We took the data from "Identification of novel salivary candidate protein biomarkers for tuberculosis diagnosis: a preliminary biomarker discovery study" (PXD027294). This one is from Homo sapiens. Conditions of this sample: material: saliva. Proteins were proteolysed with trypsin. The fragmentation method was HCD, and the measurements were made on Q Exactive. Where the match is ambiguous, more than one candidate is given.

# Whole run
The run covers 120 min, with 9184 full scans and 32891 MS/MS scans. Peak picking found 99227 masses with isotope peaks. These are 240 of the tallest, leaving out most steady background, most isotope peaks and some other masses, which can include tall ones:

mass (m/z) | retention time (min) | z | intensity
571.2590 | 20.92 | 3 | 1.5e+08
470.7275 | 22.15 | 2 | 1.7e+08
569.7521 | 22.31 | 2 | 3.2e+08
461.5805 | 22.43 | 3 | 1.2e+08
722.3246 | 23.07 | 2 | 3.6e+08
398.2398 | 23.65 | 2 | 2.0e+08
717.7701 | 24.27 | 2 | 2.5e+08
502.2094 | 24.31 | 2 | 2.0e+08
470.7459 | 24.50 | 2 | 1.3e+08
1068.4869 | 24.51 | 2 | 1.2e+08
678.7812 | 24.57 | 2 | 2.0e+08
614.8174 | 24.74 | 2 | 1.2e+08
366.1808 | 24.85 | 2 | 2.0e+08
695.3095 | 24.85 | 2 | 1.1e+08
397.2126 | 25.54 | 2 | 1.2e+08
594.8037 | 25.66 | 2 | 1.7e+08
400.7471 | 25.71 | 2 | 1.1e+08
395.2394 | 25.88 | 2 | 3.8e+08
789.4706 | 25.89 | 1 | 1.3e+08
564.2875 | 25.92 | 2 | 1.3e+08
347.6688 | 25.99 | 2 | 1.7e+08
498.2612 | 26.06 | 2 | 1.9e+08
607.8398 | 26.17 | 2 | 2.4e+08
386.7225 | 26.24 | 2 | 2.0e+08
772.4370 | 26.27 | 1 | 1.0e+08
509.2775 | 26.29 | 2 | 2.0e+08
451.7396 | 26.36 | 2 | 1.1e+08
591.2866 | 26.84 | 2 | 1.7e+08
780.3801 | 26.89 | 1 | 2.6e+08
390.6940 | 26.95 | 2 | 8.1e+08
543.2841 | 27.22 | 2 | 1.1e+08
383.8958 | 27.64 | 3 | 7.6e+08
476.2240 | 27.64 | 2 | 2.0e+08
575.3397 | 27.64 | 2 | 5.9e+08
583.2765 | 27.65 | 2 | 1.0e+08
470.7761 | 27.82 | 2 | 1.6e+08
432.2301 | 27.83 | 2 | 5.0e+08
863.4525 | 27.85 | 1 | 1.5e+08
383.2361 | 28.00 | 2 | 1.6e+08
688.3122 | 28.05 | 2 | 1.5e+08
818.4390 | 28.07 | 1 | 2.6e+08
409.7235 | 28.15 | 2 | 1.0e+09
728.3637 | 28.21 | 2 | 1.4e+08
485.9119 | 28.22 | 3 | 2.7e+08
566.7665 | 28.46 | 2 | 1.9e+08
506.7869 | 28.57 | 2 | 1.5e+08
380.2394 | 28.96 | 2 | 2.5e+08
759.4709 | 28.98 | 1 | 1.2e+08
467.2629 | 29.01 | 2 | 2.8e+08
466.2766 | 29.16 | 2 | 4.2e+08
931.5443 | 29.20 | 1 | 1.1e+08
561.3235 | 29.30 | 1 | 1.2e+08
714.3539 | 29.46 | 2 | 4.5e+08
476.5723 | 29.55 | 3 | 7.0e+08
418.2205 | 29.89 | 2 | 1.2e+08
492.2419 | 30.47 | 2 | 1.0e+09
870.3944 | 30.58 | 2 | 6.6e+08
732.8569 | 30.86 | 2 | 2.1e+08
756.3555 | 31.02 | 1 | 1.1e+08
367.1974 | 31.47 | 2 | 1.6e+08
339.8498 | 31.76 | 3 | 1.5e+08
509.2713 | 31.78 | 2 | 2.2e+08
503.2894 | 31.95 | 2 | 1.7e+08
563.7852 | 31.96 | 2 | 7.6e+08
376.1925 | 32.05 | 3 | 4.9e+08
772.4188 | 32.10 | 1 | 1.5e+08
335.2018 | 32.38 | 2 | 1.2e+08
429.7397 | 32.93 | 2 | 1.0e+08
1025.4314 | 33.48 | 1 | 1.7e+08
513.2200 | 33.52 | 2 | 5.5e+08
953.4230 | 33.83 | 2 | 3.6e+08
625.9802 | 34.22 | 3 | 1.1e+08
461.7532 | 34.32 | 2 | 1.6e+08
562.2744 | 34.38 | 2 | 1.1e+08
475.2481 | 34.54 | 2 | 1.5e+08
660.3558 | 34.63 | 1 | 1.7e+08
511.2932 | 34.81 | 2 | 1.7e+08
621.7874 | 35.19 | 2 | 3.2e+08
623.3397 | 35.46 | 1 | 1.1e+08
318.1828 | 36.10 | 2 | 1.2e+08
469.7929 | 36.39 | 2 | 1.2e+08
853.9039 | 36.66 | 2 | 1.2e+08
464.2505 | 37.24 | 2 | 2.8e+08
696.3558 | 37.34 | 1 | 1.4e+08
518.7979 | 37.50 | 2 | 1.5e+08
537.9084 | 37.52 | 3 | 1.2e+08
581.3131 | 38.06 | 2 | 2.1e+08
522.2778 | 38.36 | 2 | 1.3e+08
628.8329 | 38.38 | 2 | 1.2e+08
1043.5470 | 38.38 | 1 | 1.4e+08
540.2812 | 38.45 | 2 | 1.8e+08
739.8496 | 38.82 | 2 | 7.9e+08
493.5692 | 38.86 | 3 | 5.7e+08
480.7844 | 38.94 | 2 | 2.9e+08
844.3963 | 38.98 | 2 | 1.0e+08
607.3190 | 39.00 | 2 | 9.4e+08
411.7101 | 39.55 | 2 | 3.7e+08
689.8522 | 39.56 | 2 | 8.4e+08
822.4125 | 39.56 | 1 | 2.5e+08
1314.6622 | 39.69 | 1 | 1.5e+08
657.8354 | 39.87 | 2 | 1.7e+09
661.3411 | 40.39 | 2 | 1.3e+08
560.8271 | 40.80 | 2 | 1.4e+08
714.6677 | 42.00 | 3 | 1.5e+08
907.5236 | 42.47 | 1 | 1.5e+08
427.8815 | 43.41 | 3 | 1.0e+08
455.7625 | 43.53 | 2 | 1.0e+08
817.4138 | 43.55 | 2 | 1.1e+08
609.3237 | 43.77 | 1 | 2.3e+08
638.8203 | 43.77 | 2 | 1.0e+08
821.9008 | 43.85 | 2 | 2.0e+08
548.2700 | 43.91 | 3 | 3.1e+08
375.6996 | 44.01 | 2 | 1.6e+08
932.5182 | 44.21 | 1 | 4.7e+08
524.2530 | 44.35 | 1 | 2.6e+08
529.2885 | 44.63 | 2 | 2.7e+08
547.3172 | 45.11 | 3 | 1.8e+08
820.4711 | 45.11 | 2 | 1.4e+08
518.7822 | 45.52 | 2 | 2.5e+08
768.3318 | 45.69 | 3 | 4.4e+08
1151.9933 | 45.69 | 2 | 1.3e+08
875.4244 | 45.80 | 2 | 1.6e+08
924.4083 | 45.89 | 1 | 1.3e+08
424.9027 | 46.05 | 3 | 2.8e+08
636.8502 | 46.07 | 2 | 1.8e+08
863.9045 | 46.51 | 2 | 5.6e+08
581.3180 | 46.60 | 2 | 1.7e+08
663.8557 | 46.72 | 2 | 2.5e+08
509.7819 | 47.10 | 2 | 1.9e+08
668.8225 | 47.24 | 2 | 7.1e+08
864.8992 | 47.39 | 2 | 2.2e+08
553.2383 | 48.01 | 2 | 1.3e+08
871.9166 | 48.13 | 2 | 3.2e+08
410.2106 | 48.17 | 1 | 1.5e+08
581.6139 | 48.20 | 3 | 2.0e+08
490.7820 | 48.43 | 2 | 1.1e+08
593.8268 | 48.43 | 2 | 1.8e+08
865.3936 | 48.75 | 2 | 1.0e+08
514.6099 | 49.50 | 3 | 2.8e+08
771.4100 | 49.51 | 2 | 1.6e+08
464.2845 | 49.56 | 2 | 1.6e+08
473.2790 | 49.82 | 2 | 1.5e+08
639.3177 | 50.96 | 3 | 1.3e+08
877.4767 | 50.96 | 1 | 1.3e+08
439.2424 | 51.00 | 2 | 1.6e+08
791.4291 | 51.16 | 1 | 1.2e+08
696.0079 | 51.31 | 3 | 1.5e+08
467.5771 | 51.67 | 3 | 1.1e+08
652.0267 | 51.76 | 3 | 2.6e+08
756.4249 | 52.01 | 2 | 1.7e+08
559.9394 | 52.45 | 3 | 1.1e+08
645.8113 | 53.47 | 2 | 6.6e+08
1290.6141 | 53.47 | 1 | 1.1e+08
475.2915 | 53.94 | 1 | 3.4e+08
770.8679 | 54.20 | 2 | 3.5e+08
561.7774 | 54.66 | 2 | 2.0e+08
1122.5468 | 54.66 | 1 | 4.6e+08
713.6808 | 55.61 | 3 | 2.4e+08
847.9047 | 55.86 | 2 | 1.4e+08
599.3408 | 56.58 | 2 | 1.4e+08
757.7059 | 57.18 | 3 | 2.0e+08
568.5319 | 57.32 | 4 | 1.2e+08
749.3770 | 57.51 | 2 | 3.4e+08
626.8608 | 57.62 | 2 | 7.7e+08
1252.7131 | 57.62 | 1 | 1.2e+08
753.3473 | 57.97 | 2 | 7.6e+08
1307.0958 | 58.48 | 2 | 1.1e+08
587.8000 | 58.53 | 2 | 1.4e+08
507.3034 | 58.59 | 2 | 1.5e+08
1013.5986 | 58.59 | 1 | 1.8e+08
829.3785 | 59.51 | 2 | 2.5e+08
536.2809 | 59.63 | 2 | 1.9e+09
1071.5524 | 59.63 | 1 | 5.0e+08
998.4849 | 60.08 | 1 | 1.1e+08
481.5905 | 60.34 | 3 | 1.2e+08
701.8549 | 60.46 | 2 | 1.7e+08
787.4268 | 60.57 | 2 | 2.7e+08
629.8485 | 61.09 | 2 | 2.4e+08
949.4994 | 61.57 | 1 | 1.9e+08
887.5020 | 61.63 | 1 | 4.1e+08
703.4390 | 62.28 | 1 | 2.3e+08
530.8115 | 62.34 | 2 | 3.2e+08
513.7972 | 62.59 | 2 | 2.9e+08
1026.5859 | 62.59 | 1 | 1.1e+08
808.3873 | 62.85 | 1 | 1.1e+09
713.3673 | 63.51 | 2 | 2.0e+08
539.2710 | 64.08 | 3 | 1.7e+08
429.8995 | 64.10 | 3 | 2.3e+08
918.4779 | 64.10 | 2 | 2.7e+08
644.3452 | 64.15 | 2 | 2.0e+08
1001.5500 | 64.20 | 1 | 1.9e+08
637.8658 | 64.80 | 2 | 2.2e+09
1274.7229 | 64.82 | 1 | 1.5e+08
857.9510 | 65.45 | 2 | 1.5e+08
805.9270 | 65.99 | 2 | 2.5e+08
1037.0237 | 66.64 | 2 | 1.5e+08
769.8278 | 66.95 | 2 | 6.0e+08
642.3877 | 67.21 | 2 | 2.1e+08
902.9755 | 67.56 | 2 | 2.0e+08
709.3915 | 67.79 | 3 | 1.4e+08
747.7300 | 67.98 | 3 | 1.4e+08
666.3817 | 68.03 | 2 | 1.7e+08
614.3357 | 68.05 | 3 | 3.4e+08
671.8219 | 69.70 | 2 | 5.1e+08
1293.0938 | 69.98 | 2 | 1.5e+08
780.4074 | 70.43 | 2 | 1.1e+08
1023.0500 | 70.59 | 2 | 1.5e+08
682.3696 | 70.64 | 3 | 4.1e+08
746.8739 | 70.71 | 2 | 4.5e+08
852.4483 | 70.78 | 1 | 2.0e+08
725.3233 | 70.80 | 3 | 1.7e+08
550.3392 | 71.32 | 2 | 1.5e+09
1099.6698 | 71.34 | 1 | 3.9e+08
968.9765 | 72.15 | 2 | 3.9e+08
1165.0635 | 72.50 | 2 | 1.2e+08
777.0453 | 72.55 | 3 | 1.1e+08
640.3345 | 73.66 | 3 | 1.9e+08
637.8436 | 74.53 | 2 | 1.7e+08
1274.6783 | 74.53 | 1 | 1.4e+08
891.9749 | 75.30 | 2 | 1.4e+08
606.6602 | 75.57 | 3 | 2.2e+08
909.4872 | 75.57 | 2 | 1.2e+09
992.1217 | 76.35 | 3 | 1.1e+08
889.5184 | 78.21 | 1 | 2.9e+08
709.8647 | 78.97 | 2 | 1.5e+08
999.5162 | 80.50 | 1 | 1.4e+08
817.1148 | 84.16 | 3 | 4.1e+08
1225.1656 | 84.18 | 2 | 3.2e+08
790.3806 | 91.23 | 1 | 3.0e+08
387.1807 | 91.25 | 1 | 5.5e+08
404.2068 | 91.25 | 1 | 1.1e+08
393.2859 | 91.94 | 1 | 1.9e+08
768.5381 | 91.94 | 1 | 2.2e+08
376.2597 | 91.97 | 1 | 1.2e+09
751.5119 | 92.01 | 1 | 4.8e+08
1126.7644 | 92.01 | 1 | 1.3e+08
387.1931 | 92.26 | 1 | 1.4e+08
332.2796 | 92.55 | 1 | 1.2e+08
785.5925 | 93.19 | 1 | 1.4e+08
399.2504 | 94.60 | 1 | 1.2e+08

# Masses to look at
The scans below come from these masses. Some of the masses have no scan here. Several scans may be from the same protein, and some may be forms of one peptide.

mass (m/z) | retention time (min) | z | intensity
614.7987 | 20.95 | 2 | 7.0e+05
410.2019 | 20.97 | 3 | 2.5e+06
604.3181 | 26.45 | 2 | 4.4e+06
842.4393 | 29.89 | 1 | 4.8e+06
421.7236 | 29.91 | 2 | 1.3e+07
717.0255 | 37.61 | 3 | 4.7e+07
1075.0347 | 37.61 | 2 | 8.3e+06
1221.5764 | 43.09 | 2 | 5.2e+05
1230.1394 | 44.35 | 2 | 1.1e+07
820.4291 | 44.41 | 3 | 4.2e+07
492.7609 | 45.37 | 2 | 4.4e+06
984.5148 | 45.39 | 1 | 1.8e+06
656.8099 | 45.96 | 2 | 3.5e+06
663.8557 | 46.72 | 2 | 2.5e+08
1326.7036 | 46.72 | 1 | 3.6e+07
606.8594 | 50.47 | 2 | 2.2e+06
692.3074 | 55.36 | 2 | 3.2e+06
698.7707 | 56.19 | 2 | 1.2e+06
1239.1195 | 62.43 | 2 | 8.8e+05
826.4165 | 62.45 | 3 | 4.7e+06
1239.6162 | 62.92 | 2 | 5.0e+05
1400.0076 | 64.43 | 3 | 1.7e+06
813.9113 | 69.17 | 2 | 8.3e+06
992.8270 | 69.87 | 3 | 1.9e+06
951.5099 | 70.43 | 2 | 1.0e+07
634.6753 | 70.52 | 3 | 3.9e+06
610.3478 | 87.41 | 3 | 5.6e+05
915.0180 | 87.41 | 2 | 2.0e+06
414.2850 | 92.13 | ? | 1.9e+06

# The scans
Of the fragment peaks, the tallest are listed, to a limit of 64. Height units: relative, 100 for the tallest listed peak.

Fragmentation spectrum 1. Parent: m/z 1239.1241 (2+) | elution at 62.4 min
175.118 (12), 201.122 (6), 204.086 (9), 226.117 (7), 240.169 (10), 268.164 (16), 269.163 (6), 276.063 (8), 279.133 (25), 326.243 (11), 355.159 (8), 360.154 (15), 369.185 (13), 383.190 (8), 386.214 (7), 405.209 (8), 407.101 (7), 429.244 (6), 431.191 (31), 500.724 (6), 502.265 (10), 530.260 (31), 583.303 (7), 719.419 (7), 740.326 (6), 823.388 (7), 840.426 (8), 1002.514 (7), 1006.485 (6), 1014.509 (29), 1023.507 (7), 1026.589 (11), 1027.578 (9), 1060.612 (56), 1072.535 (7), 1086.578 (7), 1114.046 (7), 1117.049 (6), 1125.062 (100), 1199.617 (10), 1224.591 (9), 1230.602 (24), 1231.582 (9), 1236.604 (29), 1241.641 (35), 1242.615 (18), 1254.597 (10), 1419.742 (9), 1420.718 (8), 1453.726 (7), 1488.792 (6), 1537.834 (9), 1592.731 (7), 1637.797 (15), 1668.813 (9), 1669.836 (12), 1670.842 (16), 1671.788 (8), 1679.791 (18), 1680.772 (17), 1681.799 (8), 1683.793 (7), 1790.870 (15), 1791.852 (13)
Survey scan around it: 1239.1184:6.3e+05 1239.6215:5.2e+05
Fragment ions:
* 175.12 = y1
* 386.21 = y3
* 1014.51 = y8
* 1241.64 = y10
* 1453.73 = y12
* 1637.80 = y14
* 1125.06 = y20^2+
* 530.26 = b5
* 840.43 = b8
* 1236.60 = b12
* 369.19 = y3-17
* 201.12 = a2
* 502.27 = a5
* 1230.60 = prec-17^2+
Candidate sequences:
* LDGFPPGRPSPDNLNQIC[+57.0215]LPNR, probability 0.90
From: Extracellular matrix protein 1 (ECM1, Q16610)

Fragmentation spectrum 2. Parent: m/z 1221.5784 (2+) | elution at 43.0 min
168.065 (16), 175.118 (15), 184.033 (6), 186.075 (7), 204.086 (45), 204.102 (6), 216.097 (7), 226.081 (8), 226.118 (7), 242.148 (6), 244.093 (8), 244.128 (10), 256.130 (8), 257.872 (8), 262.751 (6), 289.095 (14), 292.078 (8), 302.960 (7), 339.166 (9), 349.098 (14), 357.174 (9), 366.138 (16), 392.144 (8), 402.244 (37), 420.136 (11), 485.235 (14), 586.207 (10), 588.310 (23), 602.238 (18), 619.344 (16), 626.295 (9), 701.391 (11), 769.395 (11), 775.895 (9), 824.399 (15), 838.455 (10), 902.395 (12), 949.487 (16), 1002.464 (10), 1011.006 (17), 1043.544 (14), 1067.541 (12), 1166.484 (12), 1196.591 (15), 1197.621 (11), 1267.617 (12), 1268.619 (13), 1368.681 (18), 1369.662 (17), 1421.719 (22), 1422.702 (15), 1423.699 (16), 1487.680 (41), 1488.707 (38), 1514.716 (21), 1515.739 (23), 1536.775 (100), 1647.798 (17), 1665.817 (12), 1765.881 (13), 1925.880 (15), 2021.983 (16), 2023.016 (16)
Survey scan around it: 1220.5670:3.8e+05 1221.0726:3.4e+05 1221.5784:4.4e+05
Fragment ions:
* 175.12 = y1
* 402.24 = y3
* 588.31 = y5
* 701.39 = y6
* 838.46 = y7
* 1067.54 = y9
* 1196.59 = y10
* 1267.62 = y11
* 1368.68 = y12
* 1536.78 = y14
* 1765.88 = y16
* 1011.01 = y19^2+
* 292.08 = b2
* 349.10 = b3
* 420.14 = b4
* 949.49 = y8-17
* 1421.72 = y13-18
* 1422.70 = y13-17
* 1647.80 = y15-17
* 824.40 = y15-17^2+
* 586.21 = b6-18
* 216.10 = int DQ-28
* 226.12 = int QP
* 244.09 = int DQ
* 244.13 = int ATA
* 256.13 = int APS
* 289.10 = int C[+57.0215]GA
* 357.17 = int PSAT
* 485.24 = int PSATQ
* 1268.62 = y11 iso1
* 1423.70 = y13-17 iso1
Candidate sequences:
* MC[+57.0215]GAPSATQPATAETQHIADQVR at M+2, probability 0.99
From: Cystatin-B (CSTB, P04080)

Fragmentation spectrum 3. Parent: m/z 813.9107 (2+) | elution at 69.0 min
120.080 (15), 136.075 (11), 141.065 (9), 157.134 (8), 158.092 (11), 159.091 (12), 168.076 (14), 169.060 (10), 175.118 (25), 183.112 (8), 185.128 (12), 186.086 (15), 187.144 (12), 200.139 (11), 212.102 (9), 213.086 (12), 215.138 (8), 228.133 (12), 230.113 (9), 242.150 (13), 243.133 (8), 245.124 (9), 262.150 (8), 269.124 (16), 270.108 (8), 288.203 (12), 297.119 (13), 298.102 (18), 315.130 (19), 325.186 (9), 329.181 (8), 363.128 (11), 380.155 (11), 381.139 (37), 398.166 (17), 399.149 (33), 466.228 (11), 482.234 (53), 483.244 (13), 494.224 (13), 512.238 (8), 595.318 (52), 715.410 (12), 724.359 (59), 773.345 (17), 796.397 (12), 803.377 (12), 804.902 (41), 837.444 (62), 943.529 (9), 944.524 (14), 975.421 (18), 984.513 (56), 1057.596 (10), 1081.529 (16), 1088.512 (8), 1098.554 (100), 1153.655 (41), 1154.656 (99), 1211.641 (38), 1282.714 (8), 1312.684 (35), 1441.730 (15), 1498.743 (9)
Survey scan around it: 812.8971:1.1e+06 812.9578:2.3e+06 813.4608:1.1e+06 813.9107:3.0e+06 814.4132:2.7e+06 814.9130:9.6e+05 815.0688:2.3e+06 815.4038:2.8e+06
Fragment ions:
* 175.12 = y1
* 262.15 = y2
* 482.23 = y4
* 595.32 = y5
* 724.36 = y6
* 837.44 = y7
* 984.51 = y8
* 1098.55 = y9
* 1211.64 = y10
* 1312.68 = y11
* 1441.73 = y12
* 1498.74 = y13
* 186.09 = b2
* 315.13 = b3
* 245.12 = y2-17
* 1081.53 = y9-17
* 168.08 = b2-18
* 169.06 = b2-17
* 297.12 = b3-18
* 298.10 = b3-17
* 398.17 = b4-18
* 399.15 = b4-17
* 512.24 = b5-17
* 773.35 = b7-17
* 158.09 = a2
* 804.90 = prec-18^2+
* 187.14 = int TL-28
* 200.14 = int LN-28
* 215.14 = int TL
* 228.13 = int LN
* 243.13 = int LE
* 329.18 = int TLN
* 120.08 = immonium F
* 136.08 = immonium Y
Candidate sequences:
* QGETLNFLEIGYSR, probability 0.99
From: Extracellular matrix protein 1 (ECM1, Q16610)

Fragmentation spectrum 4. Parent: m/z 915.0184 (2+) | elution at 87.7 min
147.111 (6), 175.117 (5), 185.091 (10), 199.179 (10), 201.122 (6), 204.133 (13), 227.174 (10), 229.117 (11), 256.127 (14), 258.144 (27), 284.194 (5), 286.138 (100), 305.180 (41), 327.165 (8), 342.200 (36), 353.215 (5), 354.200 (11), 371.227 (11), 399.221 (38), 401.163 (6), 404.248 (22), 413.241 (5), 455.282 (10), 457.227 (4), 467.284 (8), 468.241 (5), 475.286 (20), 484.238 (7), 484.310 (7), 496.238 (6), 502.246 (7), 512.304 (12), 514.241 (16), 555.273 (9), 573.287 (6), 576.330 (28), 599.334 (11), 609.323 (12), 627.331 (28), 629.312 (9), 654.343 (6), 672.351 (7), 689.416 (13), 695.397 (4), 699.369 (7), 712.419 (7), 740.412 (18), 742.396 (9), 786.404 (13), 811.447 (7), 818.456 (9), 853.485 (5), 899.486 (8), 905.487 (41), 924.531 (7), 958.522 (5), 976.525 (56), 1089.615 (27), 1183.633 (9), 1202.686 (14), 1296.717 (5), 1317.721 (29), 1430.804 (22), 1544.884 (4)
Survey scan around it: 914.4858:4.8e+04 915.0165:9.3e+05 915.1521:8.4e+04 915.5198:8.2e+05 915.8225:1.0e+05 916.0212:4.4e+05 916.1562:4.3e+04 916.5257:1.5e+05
Fragment ions:
* 818.46 = y8
* 905.49 = y9
* 976.53 = y10
* 1089.62 = y11
* 1202.69 = y12
* 1317.72 = y13
* 201.12 = b2
* 512.30 = b5
* 627.33 = b6
* 740.41 = b7
* 924.53 = b9
* 958.52 = y10-18
* 609.32 = b6-18
* 853.49 = b17-18^2+
* 484.31 = a5
* 599.33 = a6
* 712.42 = a7
* 286.14 = int GDI
* 342.20 = int DLI
* 399.22 = int GDII
Candidate sequences:
* VTIPTDLIASSGDIIKVS, probability 0.90
From: Dystroglycan 1 (DAG1, Q14118)

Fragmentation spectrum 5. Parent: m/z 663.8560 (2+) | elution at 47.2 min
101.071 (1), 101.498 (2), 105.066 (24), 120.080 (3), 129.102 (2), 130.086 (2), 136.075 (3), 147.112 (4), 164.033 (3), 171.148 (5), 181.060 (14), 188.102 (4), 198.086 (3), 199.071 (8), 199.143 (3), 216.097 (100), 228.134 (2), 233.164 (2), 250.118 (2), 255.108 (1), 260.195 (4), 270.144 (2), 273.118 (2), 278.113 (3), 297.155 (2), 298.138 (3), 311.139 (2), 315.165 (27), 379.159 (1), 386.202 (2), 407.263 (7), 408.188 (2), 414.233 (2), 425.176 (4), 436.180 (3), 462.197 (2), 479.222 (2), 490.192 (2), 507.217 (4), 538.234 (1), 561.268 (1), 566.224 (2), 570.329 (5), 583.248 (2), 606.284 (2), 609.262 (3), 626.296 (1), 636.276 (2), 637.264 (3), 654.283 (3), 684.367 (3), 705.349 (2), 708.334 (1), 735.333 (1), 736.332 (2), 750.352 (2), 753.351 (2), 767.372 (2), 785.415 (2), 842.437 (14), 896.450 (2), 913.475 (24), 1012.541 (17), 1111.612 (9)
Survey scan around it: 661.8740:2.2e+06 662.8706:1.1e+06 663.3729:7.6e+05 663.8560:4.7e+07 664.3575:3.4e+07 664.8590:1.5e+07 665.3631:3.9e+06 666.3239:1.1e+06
Fragment ions:
* 147.11 = y1
* 260.20 = y2
* 407.26 = y3
* 570.33 = y4
* 684.37 = y5
* 785.42 = y6
* 842.44 = y7
* 913.48 = y8
* 1012.54 = y9
* 1111.61 = y10
* 216.10 = b2
* 315.17 = b3
* 414.23 = b4
* 129.10 = y1-18
* 130.09 = y1-17
* 896.45 = y8-17
* 198.09 = b2-18
* 199.07 = b2-17
* 297.16 = b3-18
* 298.14 = b3-17
* 188.10 = a2
* 171.15 = int VV-28
* 199.14 = int VV
* 228.13 = int QV
* 250.12 = int NY-28
* 255.11 = int GTN-18
* 273.12 = int GTN
* 278.11 = int NY
* 311.14 = int YF
* 379.16 = int TNY
* 436.18 = int GTNY
* 101.07 = immonium Q
* 120.08 = immonium F
* 136.08 = immonium Y
Candidate sequences:
* SQVVAGTNYFIK, probability 0.99
From: Cystatin-B (CSTB, P04080)

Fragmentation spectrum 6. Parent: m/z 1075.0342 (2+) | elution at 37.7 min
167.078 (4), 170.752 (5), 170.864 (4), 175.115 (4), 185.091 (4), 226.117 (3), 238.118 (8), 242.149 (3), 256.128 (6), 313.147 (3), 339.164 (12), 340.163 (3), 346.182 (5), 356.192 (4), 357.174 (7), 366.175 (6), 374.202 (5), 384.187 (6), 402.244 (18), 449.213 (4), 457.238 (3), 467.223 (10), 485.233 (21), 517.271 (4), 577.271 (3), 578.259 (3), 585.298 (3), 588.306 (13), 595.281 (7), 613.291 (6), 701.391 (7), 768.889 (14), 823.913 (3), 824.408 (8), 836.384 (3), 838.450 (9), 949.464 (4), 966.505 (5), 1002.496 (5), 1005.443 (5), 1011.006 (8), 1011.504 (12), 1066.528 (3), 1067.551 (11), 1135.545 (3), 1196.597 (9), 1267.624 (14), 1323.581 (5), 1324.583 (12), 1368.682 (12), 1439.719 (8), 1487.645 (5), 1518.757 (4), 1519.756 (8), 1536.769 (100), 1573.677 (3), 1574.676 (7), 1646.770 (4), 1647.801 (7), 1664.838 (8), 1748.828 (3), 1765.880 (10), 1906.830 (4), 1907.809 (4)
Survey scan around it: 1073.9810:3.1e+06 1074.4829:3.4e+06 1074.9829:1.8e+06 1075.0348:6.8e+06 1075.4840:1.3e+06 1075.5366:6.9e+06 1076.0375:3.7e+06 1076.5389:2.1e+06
Fragment ions:
* 402.24 = y3
* 517.27 = y4
* 588.31 = y5
* 701.39 = y6
* 838.45 = y7
* 966.51 = y8
* 1067.55 = y9
* 1196.60 = y10
* 1267.62 = y11
* 1368.68 = y12
* 1439.72 = y13
* 1536.77 = y14
* 768.89 = y14^2+
* 1664.84 = y15
* 1765.88 = y16
* 1011.01 = y19^2+
* 226.12 = b3
* 313.15 = b4
* 384.19 = b5
* 485.23 = b6
* 613.29 = b7
* 1518.76 = y14-18
* 1519.76 = y14-17
* 1647.80 = y15-17
* 823.91 = y15-18^2+
* 824.41 = y15-17^2+
* 1002.50 = y19-17^2+
* 366.18 = b5-18
* 467.22 = b6-18
* 595.28 = b7-18
* 356.19 = a5
* 457.24 = a6
* 585.30 = a7
* 185.09 = int PS
* 238.12 = int APS-18
* 256.13 = int APS
* 357.17 = int PSAT
* 1011.50 = y19^2+ iso1
Candidate sequences:
* GAPSATQPATAETQHIADQVR, probability 0.99
From: Cystatin-B (CSTB, P04080)

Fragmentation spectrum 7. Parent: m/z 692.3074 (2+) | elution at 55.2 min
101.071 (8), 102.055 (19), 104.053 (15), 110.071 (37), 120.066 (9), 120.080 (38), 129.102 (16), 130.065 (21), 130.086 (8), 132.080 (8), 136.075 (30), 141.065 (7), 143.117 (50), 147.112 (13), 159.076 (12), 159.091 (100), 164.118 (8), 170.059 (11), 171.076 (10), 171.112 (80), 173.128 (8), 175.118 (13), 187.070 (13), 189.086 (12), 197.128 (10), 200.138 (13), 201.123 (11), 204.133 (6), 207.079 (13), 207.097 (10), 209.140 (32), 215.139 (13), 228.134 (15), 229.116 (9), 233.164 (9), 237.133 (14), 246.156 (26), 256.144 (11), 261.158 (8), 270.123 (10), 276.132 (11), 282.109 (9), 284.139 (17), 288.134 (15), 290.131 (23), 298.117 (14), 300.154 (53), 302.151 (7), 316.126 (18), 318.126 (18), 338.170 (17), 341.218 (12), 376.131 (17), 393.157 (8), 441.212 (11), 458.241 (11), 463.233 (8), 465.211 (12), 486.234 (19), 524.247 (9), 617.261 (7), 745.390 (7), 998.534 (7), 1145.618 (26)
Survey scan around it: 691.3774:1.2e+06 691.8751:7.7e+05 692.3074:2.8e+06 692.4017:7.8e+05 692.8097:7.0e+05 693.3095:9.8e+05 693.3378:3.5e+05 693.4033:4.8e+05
Fragment ions:
* 120.07 = y1
* 207.10 = y2
* 102.06 = y1-18
* 189.09 = y2-18
* 318.13 = y3-18
* 136.08 = immonium Y
* 159.09 = immonium W
Candidate sequences:
* WGDAGAEYVVEST, probability 0.50
* another sequence or form, probability 0.50
From: Glyceraldehyde-3-phosphate dehydrogenase (GAPDH, P04406), if the peptide is right

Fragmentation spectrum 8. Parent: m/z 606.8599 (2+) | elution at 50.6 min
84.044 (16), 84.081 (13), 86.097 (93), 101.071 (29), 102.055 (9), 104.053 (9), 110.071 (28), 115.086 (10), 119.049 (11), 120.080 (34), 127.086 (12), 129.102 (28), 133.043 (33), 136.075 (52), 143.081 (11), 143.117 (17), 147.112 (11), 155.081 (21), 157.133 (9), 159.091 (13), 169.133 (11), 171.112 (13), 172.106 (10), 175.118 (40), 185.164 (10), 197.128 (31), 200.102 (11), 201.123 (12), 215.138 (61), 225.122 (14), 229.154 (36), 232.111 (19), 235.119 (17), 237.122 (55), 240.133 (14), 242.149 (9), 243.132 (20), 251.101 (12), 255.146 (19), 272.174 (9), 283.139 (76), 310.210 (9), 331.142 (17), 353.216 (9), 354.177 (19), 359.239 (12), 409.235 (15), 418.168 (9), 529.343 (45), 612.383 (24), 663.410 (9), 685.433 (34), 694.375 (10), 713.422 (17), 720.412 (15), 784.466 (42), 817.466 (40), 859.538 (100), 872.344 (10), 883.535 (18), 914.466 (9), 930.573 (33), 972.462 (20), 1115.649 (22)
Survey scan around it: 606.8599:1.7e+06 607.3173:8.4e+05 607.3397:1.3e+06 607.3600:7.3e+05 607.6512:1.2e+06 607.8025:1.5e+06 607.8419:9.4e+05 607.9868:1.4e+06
Fragment ions:
* 175.12 = y1
* 663.41 = y5
* 859.54 = y7
* 930.57 = y8
* 1115.65 = y10
* 155.08 = b2
* 283.14 = b3
* 354.18 = b4
* 127.09 = a2
* 255.15 = a3
* 310.21 = int PVL
* 84.04 = immonium Q-17
* 86.10 = immonium L/I
* 101.07 = immonium Q
* 136.08 = immonium Y
Candidate sequences:
* PGQAPVLVIYR, probability 0.99
From: Immunoglobulin lambda variable 3-9 (IGLV3-9, A0A075B6K5)

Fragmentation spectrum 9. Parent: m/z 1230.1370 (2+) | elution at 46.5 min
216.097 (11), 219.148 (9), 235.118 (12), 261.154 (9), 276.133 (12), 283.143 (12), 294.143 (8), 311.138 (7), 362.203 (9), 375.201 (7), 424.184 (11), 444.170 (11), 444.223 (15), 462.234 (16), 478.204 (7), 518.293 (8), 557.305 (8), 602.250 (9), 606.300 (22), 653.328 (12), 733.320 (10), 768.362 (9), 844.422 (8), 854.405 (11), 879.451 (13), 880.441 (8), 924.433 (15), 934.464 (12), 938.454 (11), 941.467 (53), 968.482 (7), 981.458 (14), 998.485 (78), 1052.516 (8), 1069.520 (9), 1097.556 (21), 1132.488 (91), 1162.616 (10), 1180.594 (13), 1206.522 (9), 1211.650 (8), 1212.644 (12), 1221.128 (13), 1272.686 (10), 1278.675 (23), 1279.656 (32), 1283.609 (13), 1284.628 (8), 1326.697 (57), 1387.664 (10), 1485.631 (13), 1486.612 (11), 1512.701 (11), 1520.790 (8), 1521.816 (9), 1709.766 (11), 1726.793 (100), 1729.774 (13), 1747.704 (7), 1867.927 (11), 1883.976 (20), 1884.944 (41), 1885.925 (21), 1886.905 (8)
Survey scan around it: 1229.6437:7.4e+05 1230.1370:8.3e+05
Fragment ions:
* 261.15 = y2
* 362.20 = y3
* 653.33 = y5
* 768.36 = y6
* 968.48 = y8
* 1069.52 = y9
* 1279.66 = y11
* 1521.82 = y13
* 1884.94 = y16
* 375.20 = b3
* 462.23 = b4
* 1052.52 = b9
* 1180.59 = b10
* 1867.93 = y16-17
* 934.46 = y16-17^2+
* 444.22 = b4-18
* 557.31 = b5-18
* 1162.62 = b10-18
* 219.15 = a2
* 1221.13 = prec-18^2+
* 478.20 = int PHEN
* 606.30 = int PHENK
Candidate sequences:
* VFQSLPHENKPLTLSN[+0.9840]YQTNK, probability 0.85
* another sequence or form, probability 0.15
From: Cystatin-B (CSTB, P04080)

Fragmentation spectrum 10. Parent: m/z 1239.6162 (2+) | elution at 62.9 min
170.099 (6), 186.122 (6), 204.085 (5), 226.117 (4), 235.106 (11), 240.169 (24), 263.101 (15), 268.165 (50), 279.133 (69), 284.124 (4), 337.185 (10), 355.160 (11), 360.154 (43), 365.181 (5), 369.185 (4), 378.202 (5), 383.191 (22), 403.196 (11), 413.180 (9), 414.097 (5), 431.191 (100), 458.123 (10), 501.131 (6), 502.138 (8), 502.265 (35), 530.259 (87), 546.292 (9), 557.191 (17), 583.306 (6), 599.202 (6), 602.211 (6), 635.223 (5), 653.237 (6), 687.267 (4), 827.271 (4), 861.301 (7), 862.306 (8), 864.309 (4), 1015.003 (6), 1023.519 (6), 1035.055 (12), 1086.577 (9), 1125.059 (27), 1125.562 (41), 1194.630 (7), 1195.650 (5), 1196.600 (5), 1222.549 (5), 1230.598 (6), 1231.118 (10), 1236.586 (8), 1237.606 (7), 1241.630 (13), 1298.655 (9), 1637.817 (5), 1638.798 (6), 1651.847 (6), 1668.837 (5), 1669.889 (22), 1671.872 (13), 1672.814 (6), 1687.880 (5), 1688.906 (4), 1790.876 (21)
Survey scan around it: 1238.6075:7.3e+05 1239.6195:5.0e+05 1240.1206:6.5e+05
Fragment ions: no ion series assigned
Candidate sequences: unidentified

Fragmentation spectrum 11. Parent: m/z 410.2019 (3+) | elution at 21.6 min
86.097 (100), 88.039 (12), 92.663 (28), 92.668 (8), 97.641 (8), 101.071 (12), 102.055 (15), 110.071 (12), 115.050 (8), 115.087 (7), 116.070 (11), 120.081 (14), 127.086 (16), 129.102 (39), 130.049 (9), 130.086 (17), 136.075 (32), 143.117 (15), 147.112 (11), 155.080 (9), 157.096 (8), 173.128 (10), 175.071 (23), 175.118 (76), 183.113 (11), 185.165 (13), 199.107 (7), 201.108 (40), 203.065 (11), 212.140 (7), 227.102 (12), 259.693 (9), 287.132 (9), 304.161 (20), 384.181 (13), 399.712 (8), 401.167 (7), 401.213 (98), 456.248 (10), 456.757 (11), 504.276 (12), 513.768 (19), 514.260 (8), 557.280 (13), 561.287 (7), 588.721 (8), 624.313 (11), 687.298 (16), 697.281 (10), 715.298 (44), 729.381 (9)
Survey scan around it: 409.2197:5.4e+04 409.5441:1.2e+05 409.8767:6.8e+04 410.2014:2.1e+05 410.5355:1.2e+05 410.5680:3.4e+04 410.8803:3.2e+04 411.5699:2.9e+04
Fragment ions:
* 175.12 = y1
* 304.16 = y2
* 401.21 = y3
* 201.11 = y3^2+
* 513.77 = y9^2+
* 557.28 = y10^2+
* 203.07 = b2
* 715.30 = b7
* 287.13 = y2-17
* 384.18 = y3-17
* 697.28 = b7-18
* 88.04 = a1
* 175.07 = a2
* 687.30 = a7
* 199.11 = int PE-28
* 227.10 = int PE
* 86.10 = immonium L/I
* 102.06 = immonium E
Candidate sequences:
* DSN[+0.9840]RPSGIPER, probability 0.90
From: Immunoglobulin lambda variable 3-9 (IGLV3-9, A0A075B6K5) (or a close relative)

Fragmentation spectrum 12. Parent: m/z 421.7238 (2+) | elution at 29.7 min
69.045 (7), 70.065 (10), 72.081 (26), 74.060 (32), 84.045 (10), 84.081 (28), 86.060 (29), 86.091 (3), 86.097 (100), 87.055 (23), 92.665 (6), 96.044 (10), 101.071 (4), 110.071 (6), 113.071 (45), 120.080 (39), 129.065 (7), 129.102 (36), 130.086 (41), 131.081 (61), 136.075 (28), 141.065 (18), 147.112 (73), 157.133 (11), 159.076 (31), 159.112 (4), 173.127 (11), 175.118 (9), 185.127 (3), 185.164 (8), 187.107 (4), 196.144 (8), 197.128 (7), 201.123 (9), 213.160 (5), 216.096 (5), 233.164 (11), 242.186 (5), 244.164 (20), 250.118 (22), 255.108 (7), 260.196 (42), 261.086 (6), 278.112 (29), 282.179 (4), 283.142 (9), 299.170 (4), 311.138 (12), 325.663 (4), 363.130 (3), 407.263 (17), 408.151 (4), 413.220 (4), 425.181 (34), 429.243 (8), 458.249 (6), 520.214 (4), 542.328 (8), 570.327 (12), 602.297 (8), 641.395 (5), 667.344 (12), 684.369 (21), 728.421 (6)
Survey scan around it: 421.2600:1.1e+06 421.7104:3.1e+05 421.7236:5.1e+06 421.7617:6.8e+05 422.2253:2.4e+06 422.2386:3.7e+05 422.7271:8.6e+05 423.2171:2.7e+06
Compared with scan 5, this peptide measures about 484.26 Da lighter. Recurring here: scan 5's y1, y2, y3, y4 and y5.
Fragment ions:
* 147.11 = y1
* 260.20 = y2
* 407.26 = y3
* 570.33 = y4
* 684.37 = y5
* 159.08 = b2
* 129.10 = y1-18
* 130.09 = y1-17
* 242.19 = y2-18
* 667.34 = y5-17
* 141.07 = b2-18
* 255.11 = b3-18
* 131.08 = a2
* 216.10 = int TN
* 250.12 = int NY-28
* 278.11 = int NY
* 283.14 = int YF-28
* 311.14 = int YF
* 425.18 = int NYF
* 74.06 = immonium T
* 84.08 = immonium K-17
* 86.10 = immonium L/I
* 87.06 = immonium N
* 120.08 = immonium F
* 136.08 = immonium Y
Candidate sequences:
* GTNYFIK, probability 0.99
From: Cystatin-B (CSTB, P04080)

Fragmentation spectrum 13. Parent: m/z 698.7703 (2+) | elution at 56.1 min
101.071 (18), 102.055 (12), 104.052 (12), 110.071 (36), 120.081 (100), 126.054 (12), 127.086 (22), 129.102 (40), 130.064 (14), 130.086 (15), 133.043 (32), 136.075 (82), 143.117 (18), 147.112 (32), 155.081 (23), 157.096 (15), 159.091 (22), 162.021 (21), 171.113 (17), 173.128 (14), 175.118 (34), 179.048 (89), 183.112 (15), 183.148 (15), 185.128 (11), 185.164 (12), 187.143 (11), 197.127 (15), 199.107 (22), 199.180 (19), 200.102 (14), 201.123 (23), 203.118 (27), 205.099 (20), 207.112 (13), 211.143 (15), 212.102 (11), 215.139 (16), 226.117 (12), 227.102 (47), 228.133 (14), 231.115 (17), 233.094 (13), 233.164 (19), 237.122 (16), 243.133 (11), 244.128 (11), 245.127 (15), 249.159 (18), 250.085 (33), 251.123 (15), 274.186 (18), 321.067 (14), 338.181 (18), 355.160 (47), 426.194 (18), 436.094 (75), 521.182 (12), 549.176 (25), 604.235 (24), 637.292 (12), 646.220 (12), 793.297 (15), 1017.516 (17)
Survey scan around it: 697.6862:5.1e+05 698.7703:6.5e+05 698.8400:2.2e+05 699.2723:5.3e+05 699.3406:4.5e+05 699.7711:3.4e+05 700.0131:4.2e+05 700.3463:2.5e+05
Fragment ions:
* 179.05 = y1
* 250.09 = y2
* 604.24 = y5
* 321.07 = b2
* 436.09 = b3
* 549.18 = b4
* 646.22 = b5
* 793.30 = b6
* 133.04 = a1
* 521.18 = a4
* 355.16 = int PEQ
* 426.19 = int PEQA
* 101.07 = immonium Q
* 102.06 = immonium E
* 120.08 = immonium F
Candidate sequences:
* C[+57.0215]C[+57.0215]DLPFPEQAC[+57.0215], probability 0.99
From: Extracellular matrix protein 1 (ECM1, Q16610)

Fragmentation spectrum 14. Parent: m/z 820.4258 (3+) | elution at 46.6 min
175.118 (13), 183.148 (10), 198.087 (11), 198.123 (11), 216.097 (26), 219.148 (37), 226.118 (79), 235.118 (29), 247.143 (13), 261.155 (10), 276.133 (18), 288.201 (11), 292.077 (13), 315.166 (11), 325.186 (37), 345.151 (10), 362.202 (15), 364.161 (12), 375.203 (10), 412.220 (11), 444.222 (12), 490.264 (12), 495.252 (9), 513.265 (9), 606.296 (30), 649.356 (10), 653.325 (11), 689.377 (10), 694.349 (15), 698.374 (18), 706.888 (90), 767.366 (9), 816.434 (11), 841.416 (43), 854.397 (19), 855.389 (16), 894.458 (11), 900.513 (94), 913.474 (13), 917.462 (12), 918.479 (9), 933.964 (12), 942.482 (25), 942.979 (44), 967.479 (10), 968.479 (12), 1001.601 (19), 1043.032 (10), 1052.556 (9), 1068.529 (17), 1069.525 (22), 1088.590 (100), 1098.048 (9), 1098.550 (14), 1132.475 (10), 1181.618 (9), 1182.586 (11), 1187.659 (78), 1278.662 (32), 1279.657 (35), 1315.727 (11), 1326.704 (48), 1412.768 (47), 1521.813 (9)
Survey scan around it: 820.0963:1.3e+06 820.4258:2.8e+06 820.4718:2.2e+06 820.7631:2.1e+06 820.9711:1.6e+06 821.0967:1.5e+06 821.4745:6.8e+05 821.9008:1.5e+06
Fragment ions:
* 261.16 = y2
* 362.20 = y3
* 490.26 = y4
* 653.33 = y5
* 855.39 = y7
* 968.48 = y8
* 1069.53 = y9
* 1182.59 = y10
* 1279.66 = y11
* 1521.81 = y13
* 894.46 = y15^2+
* 942.98 = y16^2+
* 1043.03 = y18^2+
* 247.14 = b2
* 375.20 = b3
* 933.96 = y16-18^2+
* 1098.05 = y19-18^2+
* 1098.55 = y19-17^2+
* 444.22 = b4-18
* 219.15 = a2
* 364.16 = int PHE
Candidate sequences:
* VFQSLPHENKPLTLSN[+0.9840]YQTNK, probability 0.45
* VFQSLPHEN[+0.9840]KPLTLSNYQTNK, probability 0.35
* another sequence or form, probability 0.20
Too few site-determining ions to place the modification firmly.
From: Cystatin-B (CSTB, P04080), if the peptide is right

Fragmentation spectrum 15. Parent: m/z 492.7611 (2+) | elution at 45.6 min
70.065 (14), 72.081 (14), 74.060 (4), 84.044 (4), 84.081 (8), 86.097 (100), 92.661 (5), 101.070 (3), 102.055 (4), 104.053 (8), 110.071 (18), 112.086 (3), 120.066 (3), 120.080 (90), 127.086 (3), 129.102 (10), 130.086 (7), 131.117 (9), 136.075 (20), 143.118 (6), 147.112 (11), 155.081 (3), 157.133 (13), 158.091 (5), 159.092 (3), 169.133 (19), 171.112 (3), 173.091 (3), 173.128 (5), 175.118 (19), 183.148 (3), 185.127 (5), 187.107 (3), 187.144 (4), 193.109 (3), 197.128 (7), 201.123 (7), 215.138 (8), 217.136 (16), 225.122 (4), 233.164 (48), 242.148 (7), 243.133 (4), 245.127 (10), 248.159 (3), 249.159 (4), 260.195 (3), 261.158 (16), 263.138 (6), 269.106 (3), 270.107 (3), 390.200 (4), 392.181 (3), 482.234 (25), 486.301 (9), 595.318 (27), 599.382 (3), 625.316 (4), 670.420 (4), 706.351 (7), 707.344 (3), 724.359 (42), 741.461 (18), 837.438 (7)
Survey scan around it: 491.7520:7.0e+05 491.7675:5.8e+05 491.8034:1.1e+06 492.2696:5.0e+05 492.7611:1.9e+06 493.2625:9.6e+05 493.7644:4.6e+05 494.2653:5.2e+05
Against scan 3, the neutral mass is about 642.30 Da lighter. Shared peaks include that scan's y1, y4, y5, y6 and y7.
Fragment ions:
* 175.12 = y1
* 482.23 = y4
* 595.32 = y5
* 724.36 = y6
* 837.44 = y7
* 261.16 = b2
* 390.20 = b3
* 158.09 = y1-17
* 245.13 = y2-17
* 706.35 = y6-18
* 233.16 = a2
* 143.12 = int IG-28
* 171.11 = int IG
* 215.14 = int LE-28
* 225.12 = int LE-18
* 243.13 = int LE
* 84.04 = immonium E-18
* 86.10 = immonium L/I
* 102.06 = immonium E
* 112.09 = immonium R-17
* 120.08 = immonium F
* 136.08 = immonium Y
Candidate sequences:
* FLEIGYSR, probability 0.99
From: Extracellular matrix protein 1 (ECM1, Q16610)

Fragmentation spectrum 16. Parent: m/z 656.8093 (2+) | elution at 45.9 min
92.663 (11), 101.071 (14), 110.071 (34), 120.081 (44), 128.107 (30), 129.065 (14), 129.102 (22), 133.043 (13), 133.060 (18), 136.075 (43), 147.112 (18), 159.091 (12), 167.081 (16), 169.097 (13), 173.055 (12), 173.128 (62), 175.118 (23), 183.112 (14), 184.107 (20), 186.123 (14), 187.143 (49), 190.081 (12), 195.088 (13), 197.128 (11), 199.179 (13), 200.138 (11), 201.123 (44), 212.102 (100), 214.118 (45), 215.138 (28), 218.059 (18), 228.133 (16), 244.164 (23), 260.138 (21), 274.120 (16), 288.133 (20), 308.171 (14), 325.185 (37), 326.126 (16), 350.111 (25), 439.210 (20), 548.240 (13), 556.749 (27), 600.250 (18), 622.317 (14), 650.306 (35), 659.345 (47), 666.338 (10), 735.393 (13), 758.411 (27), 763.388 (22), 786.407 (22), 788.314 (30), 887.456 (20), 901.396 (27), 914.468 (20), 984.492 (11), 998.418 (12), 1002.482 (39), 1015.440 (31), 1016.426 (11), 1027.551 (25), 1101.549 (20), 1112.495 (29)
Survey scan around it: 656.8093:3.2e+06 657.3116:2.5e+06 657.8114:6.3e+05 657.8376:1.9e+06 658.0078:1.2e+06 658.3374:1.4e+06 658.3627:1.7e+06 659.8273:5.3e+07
Fragment ions:
* 133.06 = y1
* 190.08 = y2
* 350.11 = y3
* 600.25 = y5
* 788.31 = y7
* 901.40 = y8
* 1015.44 = y9
* 1112.50 = y10
* 556.75 = y10^2+
* 201.12 = b2
* 173.06 = y2-17
* 998.42 = y9-17
* 548.24 = y10-17^2+
* 183.11 = b2-18
* 173.13 = a2
* 308.17 = int GHL
* 325.19 = int PNL
* 326.13 = int MGH
* 439.21 = int LMGH
* 650.31 = int PNLMGH
* 110.07 = immonium H
* 133.04 = immonium C(cam)
Candidate sequences:
* VTPNLMGHLC[+57.0215]GN, probability 0.99
From: Extracellular matrix protein 1 (ECM1, Q16610)

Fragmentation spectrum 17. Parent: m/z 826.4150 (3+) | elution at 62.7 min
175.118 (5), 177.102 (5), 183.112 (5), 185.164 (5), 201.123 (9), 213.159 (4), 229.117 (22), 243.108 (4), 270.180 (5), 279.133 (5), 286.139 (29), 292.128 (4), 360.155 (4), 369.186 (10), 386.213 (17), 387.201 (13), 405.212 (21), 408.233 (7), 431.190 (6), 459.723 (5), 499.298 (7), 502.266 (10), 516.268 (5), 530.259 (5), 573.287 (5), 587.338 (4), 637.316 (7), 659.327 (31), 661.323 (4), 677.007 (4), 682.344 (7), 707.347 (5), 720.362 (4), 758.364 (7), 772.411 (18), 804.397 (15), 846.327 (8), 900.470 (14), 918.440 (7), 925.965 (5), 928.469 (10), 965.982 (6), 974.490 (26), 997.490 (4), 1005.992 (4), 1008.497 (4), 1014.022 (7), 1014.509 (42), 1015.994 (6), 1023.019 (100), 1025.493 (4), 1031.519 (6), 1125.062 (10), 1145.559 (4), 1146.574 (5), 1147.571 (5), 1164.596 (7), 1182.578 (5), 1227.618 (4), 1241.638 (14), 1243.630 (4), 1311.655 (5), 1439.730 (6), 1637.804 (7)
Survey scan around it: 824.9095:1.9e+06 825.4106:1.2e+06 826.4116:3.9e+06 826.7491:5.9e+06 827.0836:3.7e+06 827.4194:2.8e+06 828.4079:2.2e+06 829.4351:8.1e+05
Same neutral mass as scan 1, in a different charge state and at about the same time. Recurring here: scan 1's b5, y1, y3, y8, y10, y14 and y20^2+.
Fragment ions:
* 175.12 = y1
* 386.21 = y3
* 499.30 = y4
* 659.33 = y5
* 772.41 = y6
* 900.47 = y7
* 1014.51 = y8
* 1241.64 = y10
* 1637.80 = y14
* 925.97 = y16^2+
* 974.49 = y17^2+
* 1023.02 = y18^2+
* 1125.06 = y20^2+
* 1182.58 = y21^2+
* 229.12 = b2
* 286.14 = b3
* 530.26 = b5
* 369.19 = y3-17
* 997.49 = y8-17
* 965.98 = y17-17^2+
* 201.12 = a2
* 502.27 = a5
* 243.11 = int NQ
* 408.23 = int PPGR
Candidate sequences:
* LDGFPPGRPSPDNLNQIC[+57.0215]LPNR, probability 0.99
From: Extracellular matrix protein 1 (ECM1, Q16610)

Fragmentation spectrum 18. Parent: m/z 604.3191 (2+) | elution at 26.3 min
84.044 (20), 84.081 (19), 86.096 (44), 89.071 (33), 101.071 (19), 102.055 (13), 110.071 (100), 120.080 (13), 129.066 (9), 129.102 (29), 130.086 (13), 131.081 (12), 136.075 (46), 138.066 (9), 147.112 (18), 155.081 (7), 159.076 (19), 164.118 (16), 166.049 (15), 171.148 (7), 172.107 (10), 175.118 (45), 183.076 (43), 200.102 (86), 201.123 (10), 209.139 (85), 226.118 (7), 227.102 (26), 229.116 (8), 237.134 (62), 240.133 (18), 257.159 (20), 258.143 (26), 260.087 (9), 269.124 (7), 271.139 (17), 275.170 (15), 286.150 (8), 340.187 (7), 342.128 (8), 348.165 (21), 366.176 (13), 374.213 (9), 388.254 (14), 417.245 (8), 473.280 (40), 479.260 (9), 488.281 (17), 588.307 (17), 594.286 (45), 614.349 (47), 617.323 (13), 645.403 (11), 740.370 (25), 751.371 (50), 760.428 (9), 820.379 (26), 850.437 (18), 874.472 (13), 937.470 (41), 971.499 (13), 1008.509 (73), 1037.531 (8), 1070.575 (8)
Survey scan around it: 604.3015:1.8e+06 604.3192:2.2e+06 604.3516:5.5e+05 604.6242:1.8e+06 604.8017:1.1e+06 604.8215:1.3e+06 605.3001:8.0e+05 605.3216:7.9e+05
Fragment ions:
* 147.11 = y1
* 275.17 = y2
* 388.25 = y3
* 614.35 = y5
* 971.50 = y8
* 1070.58 = y9
* 237.13 = b2
* 366.18 = b3
* 479.26 = b4
* 594.29 = b5
* 820.38 = b7
* 129.10 = y1-18
* 130.09 = y1-17
* 257.16 = y2-18
* 258.14 = y2-17
* 348.17 = b3-18
* 209.14 = a2
* 340.19 = int PEI
* 342.13 = int DPE
* 84.04 = immonium E-18
* 84.08 = immonium K-17
* 86.10 = immonium L/I
* 101.07 = immonium Q
* 102.06 = immonium E
* 110.07 = immonium H
Candidate sequences:
* HVEIDPEIQK, probability 0.99
From: Keratin, type II cytoskeletal 4 (KRT4, P19013) (or a close relative), a common contaminant

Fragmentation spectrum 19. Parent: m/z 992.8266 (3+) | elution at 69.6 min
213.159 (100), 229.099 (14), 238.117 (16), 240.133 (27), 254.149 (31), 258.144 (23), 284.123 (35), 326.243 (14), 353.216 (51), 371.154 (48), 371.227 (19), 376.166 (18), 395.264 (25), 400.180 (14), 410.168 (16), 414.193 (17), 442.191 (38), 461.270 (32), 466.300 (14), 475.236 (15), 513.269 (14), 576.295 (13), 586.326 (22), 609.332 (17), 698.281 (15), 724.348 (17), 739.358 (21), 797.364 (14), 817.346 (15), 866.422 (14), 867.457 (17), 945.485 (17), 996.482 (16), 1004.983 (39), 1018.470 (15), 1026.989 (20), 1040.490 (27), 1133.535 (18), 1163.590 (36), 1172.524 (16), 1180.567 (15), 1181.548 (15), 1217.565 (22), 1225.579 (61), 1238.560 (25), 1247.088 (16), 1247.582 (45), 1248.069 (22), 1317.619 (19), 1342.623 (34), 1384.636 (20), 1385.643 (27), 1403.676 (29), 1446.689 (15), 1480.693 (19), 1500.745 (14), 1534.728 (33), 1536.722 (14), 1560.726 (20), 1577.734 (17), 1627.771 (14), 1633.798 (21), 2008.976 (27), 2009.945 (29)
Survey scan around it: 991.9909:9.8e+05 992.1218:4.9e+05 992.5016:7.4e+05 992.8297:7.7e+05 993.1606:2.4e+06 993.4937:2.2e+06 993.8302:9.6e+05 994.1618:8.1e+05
Fragment ions: no ion series assigned
Candidate sequences: unassigned

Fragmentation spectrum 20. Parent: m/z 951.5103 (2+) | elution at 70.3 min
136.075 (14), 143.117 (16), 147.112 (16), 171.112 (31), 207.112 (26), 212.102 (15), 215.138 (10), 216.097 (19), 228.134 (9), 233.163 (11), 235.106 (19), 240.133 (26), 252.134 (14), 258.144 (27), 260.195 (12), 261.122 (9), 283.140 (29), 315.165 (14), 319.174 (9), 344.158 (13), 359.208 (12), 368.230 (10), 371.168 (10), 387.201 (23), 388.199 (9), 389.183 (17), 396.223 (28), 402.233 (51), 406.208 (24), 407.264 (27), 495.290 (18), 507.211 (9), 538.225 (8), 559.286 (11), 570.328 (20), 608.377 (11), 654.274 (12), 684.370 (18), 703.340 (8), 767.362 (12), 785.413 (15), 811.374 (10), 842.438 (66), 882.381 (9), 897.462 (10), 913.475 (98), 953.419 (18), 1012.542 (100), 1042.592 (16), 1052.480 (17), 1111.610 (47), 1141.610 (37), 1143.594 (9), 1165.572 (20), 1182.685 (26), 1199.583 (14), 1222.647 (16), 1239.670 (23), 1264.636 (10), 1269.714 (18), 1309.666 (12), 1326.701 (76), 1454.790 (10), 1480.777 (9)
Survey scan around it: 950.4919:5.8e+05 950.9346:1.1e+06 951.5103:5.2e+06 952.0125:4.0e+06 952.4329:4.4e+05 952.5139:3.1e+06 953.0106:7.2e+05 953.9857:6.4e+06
Relative to scan 5, the neutral mass is about 575.31 Da heavier. The peaks in common include that scan's y3, y4, y5, y6, y7, y8, y9 and y10.
Fragment ions:
* 147.11 = y1
* 260.20 = y2
* 407.26 = y3
* 570.33 = y4
* 684.37 = y5
* 785.41 = y6
* 842.44 = y7
* 913.48 = y8
* 1012.54 = y9
* 1111.61 = y10
* 1239.67 = y11
* 1326.70 = y12
* 171.11 = b2
* 258.14 = b3
* 1222.65 = y11-17
* 1309.67 = y12-17
* 1480.78 = y13-17
* 240.13 = b3-18
* 387.20 = b4-18
* 559.29 = b5-17
* 143.12 = a2
* 207.11 = int SF-28
* 216.10 = int SQ
* 228.13 = int QV
* 235.11 = int SF
* 315.17 = int SQV
* 319.17 = int FK[+43.0058]
* 344.16 = int AGTN
* 388.20 = int SFK[+43.0058]-18
* 406.21 = int SFK[+43.0058]
* 136.08 = immonium Y
Candidate sequences:
* AVSFK[+43.0058]SQVVAGTNYFIK, probability 0.90
From: Cystatin-B (CSTB, P04080)

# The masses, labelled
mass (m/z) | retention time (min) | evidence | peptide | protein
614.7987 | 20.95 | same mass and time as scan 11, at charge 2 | DSN[+0.9840]RPSGIPER | IGLV3-9 (or a close relative)
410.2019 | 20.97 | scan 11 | DSN[+0.9840]RPSGIPER | IGLV3-9 (or a close relative)
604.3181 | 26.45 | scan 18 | HVEIDPEIQK | KRT4 (or a close relative), a contaminant
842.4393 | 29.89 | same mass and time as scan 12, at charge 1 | GTNYFIK | CSTB
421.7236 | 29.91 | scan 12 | GTNYFIK | CSTB
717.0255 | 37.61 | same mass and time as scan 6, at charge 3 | GAPSATQPATAETQHIADQVR | CSTB
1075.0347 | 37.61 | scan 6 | GAPSATQPATAETQHIADQVR | CSTB
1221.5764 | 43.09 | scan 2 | MC[+57.0215]GAPSATQPATAETQHIADQVR at M+2 | CSTB
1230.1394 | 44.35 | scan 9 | VFQSLPHENKPLTLSN[+0.9840]YQTNK | CSTB
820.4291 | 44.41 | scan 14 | VFQSLPHENKPLTLSN[+0.9840]YQTNK (only a guess) | CSTB, if the peptide is right
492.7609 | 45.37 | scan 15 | FLEIGYSR | ECM1
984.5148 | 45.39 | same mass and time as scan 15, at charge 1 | FLEIGYSR | ECM1
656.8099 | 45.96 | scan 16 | VTPNLMGHLC[+57.0215]GN | ECM1
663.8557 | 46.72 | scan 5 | SQVVAGTNYFIK | CSTB
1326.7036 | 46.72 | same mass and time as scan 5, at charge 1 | SQVVAGTNYFIK | CSTB
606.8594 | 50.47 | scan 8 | PGQAPVLVIYR | IGLV3-9
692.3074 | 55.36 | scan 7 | WGDAGAEYVVEST (uncertain) | GAPDH, if the peptide is right
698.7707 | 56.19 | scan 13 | C[+57.0215]C[+57.0215]DLPFPEQAC[+57.0215] | ECM1
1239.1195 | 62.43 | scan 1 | LDGFPPGRPSPDNLNQIC[+57.0215]LPNR | ECM1
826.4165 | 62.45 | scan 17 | LDGFPPGRPSPDNLNQIC[+57.0215]LPNR | ECM1
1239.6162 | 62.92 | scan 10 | unassigned | -
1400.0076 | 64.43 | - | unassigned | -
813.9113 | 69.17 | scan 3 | QGETLNFLEIGYSR | ECM1
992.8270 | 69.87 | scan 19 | unassigned | -
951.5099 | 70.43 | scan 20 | AVSFK[+43.0058]SQVVAGTNYFIK | CSTB
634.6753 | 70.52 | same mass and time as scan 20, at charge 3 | AVSFK[+43.0058]SQVVAGTNYFIK | CSTB
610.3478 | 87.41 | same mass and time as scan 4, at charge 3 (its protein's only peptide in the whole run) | VTIPTDLIASSGDIIKVS | DAG1 (rests on one peptide)
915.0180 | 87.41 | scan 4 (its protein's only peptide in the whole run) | VTIPTDLIASSGDIIKVS | DAG1 (rests on one peptide)
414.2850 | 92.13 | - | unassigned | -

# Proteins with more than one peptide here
- Scans 1, 3, 13, 15, 16 and 17: 5 peptides of Extracellular matrix protein 1 (ECM1, Q16610). These scans cover residues 164-185, 206-219, 417-428 and 449-459 of its 540 residues.
- Scans 2, 5, 6, 9, 12 and 20: 6 peptides of Cystatin-B (CSTB, P04080). These scans cover residues 2-24, 40-56 and 69-89 of its 98 residues. Scan 14 may belong here too.
- Scans 8 and 11: 2 peptides of Immunoglobulin lambda variable 3-9 (IGLV3-9, A0A075B6K5). These scans cover residues 58-79 of its 115 residues. 1 of the peptides could also come from a close relative.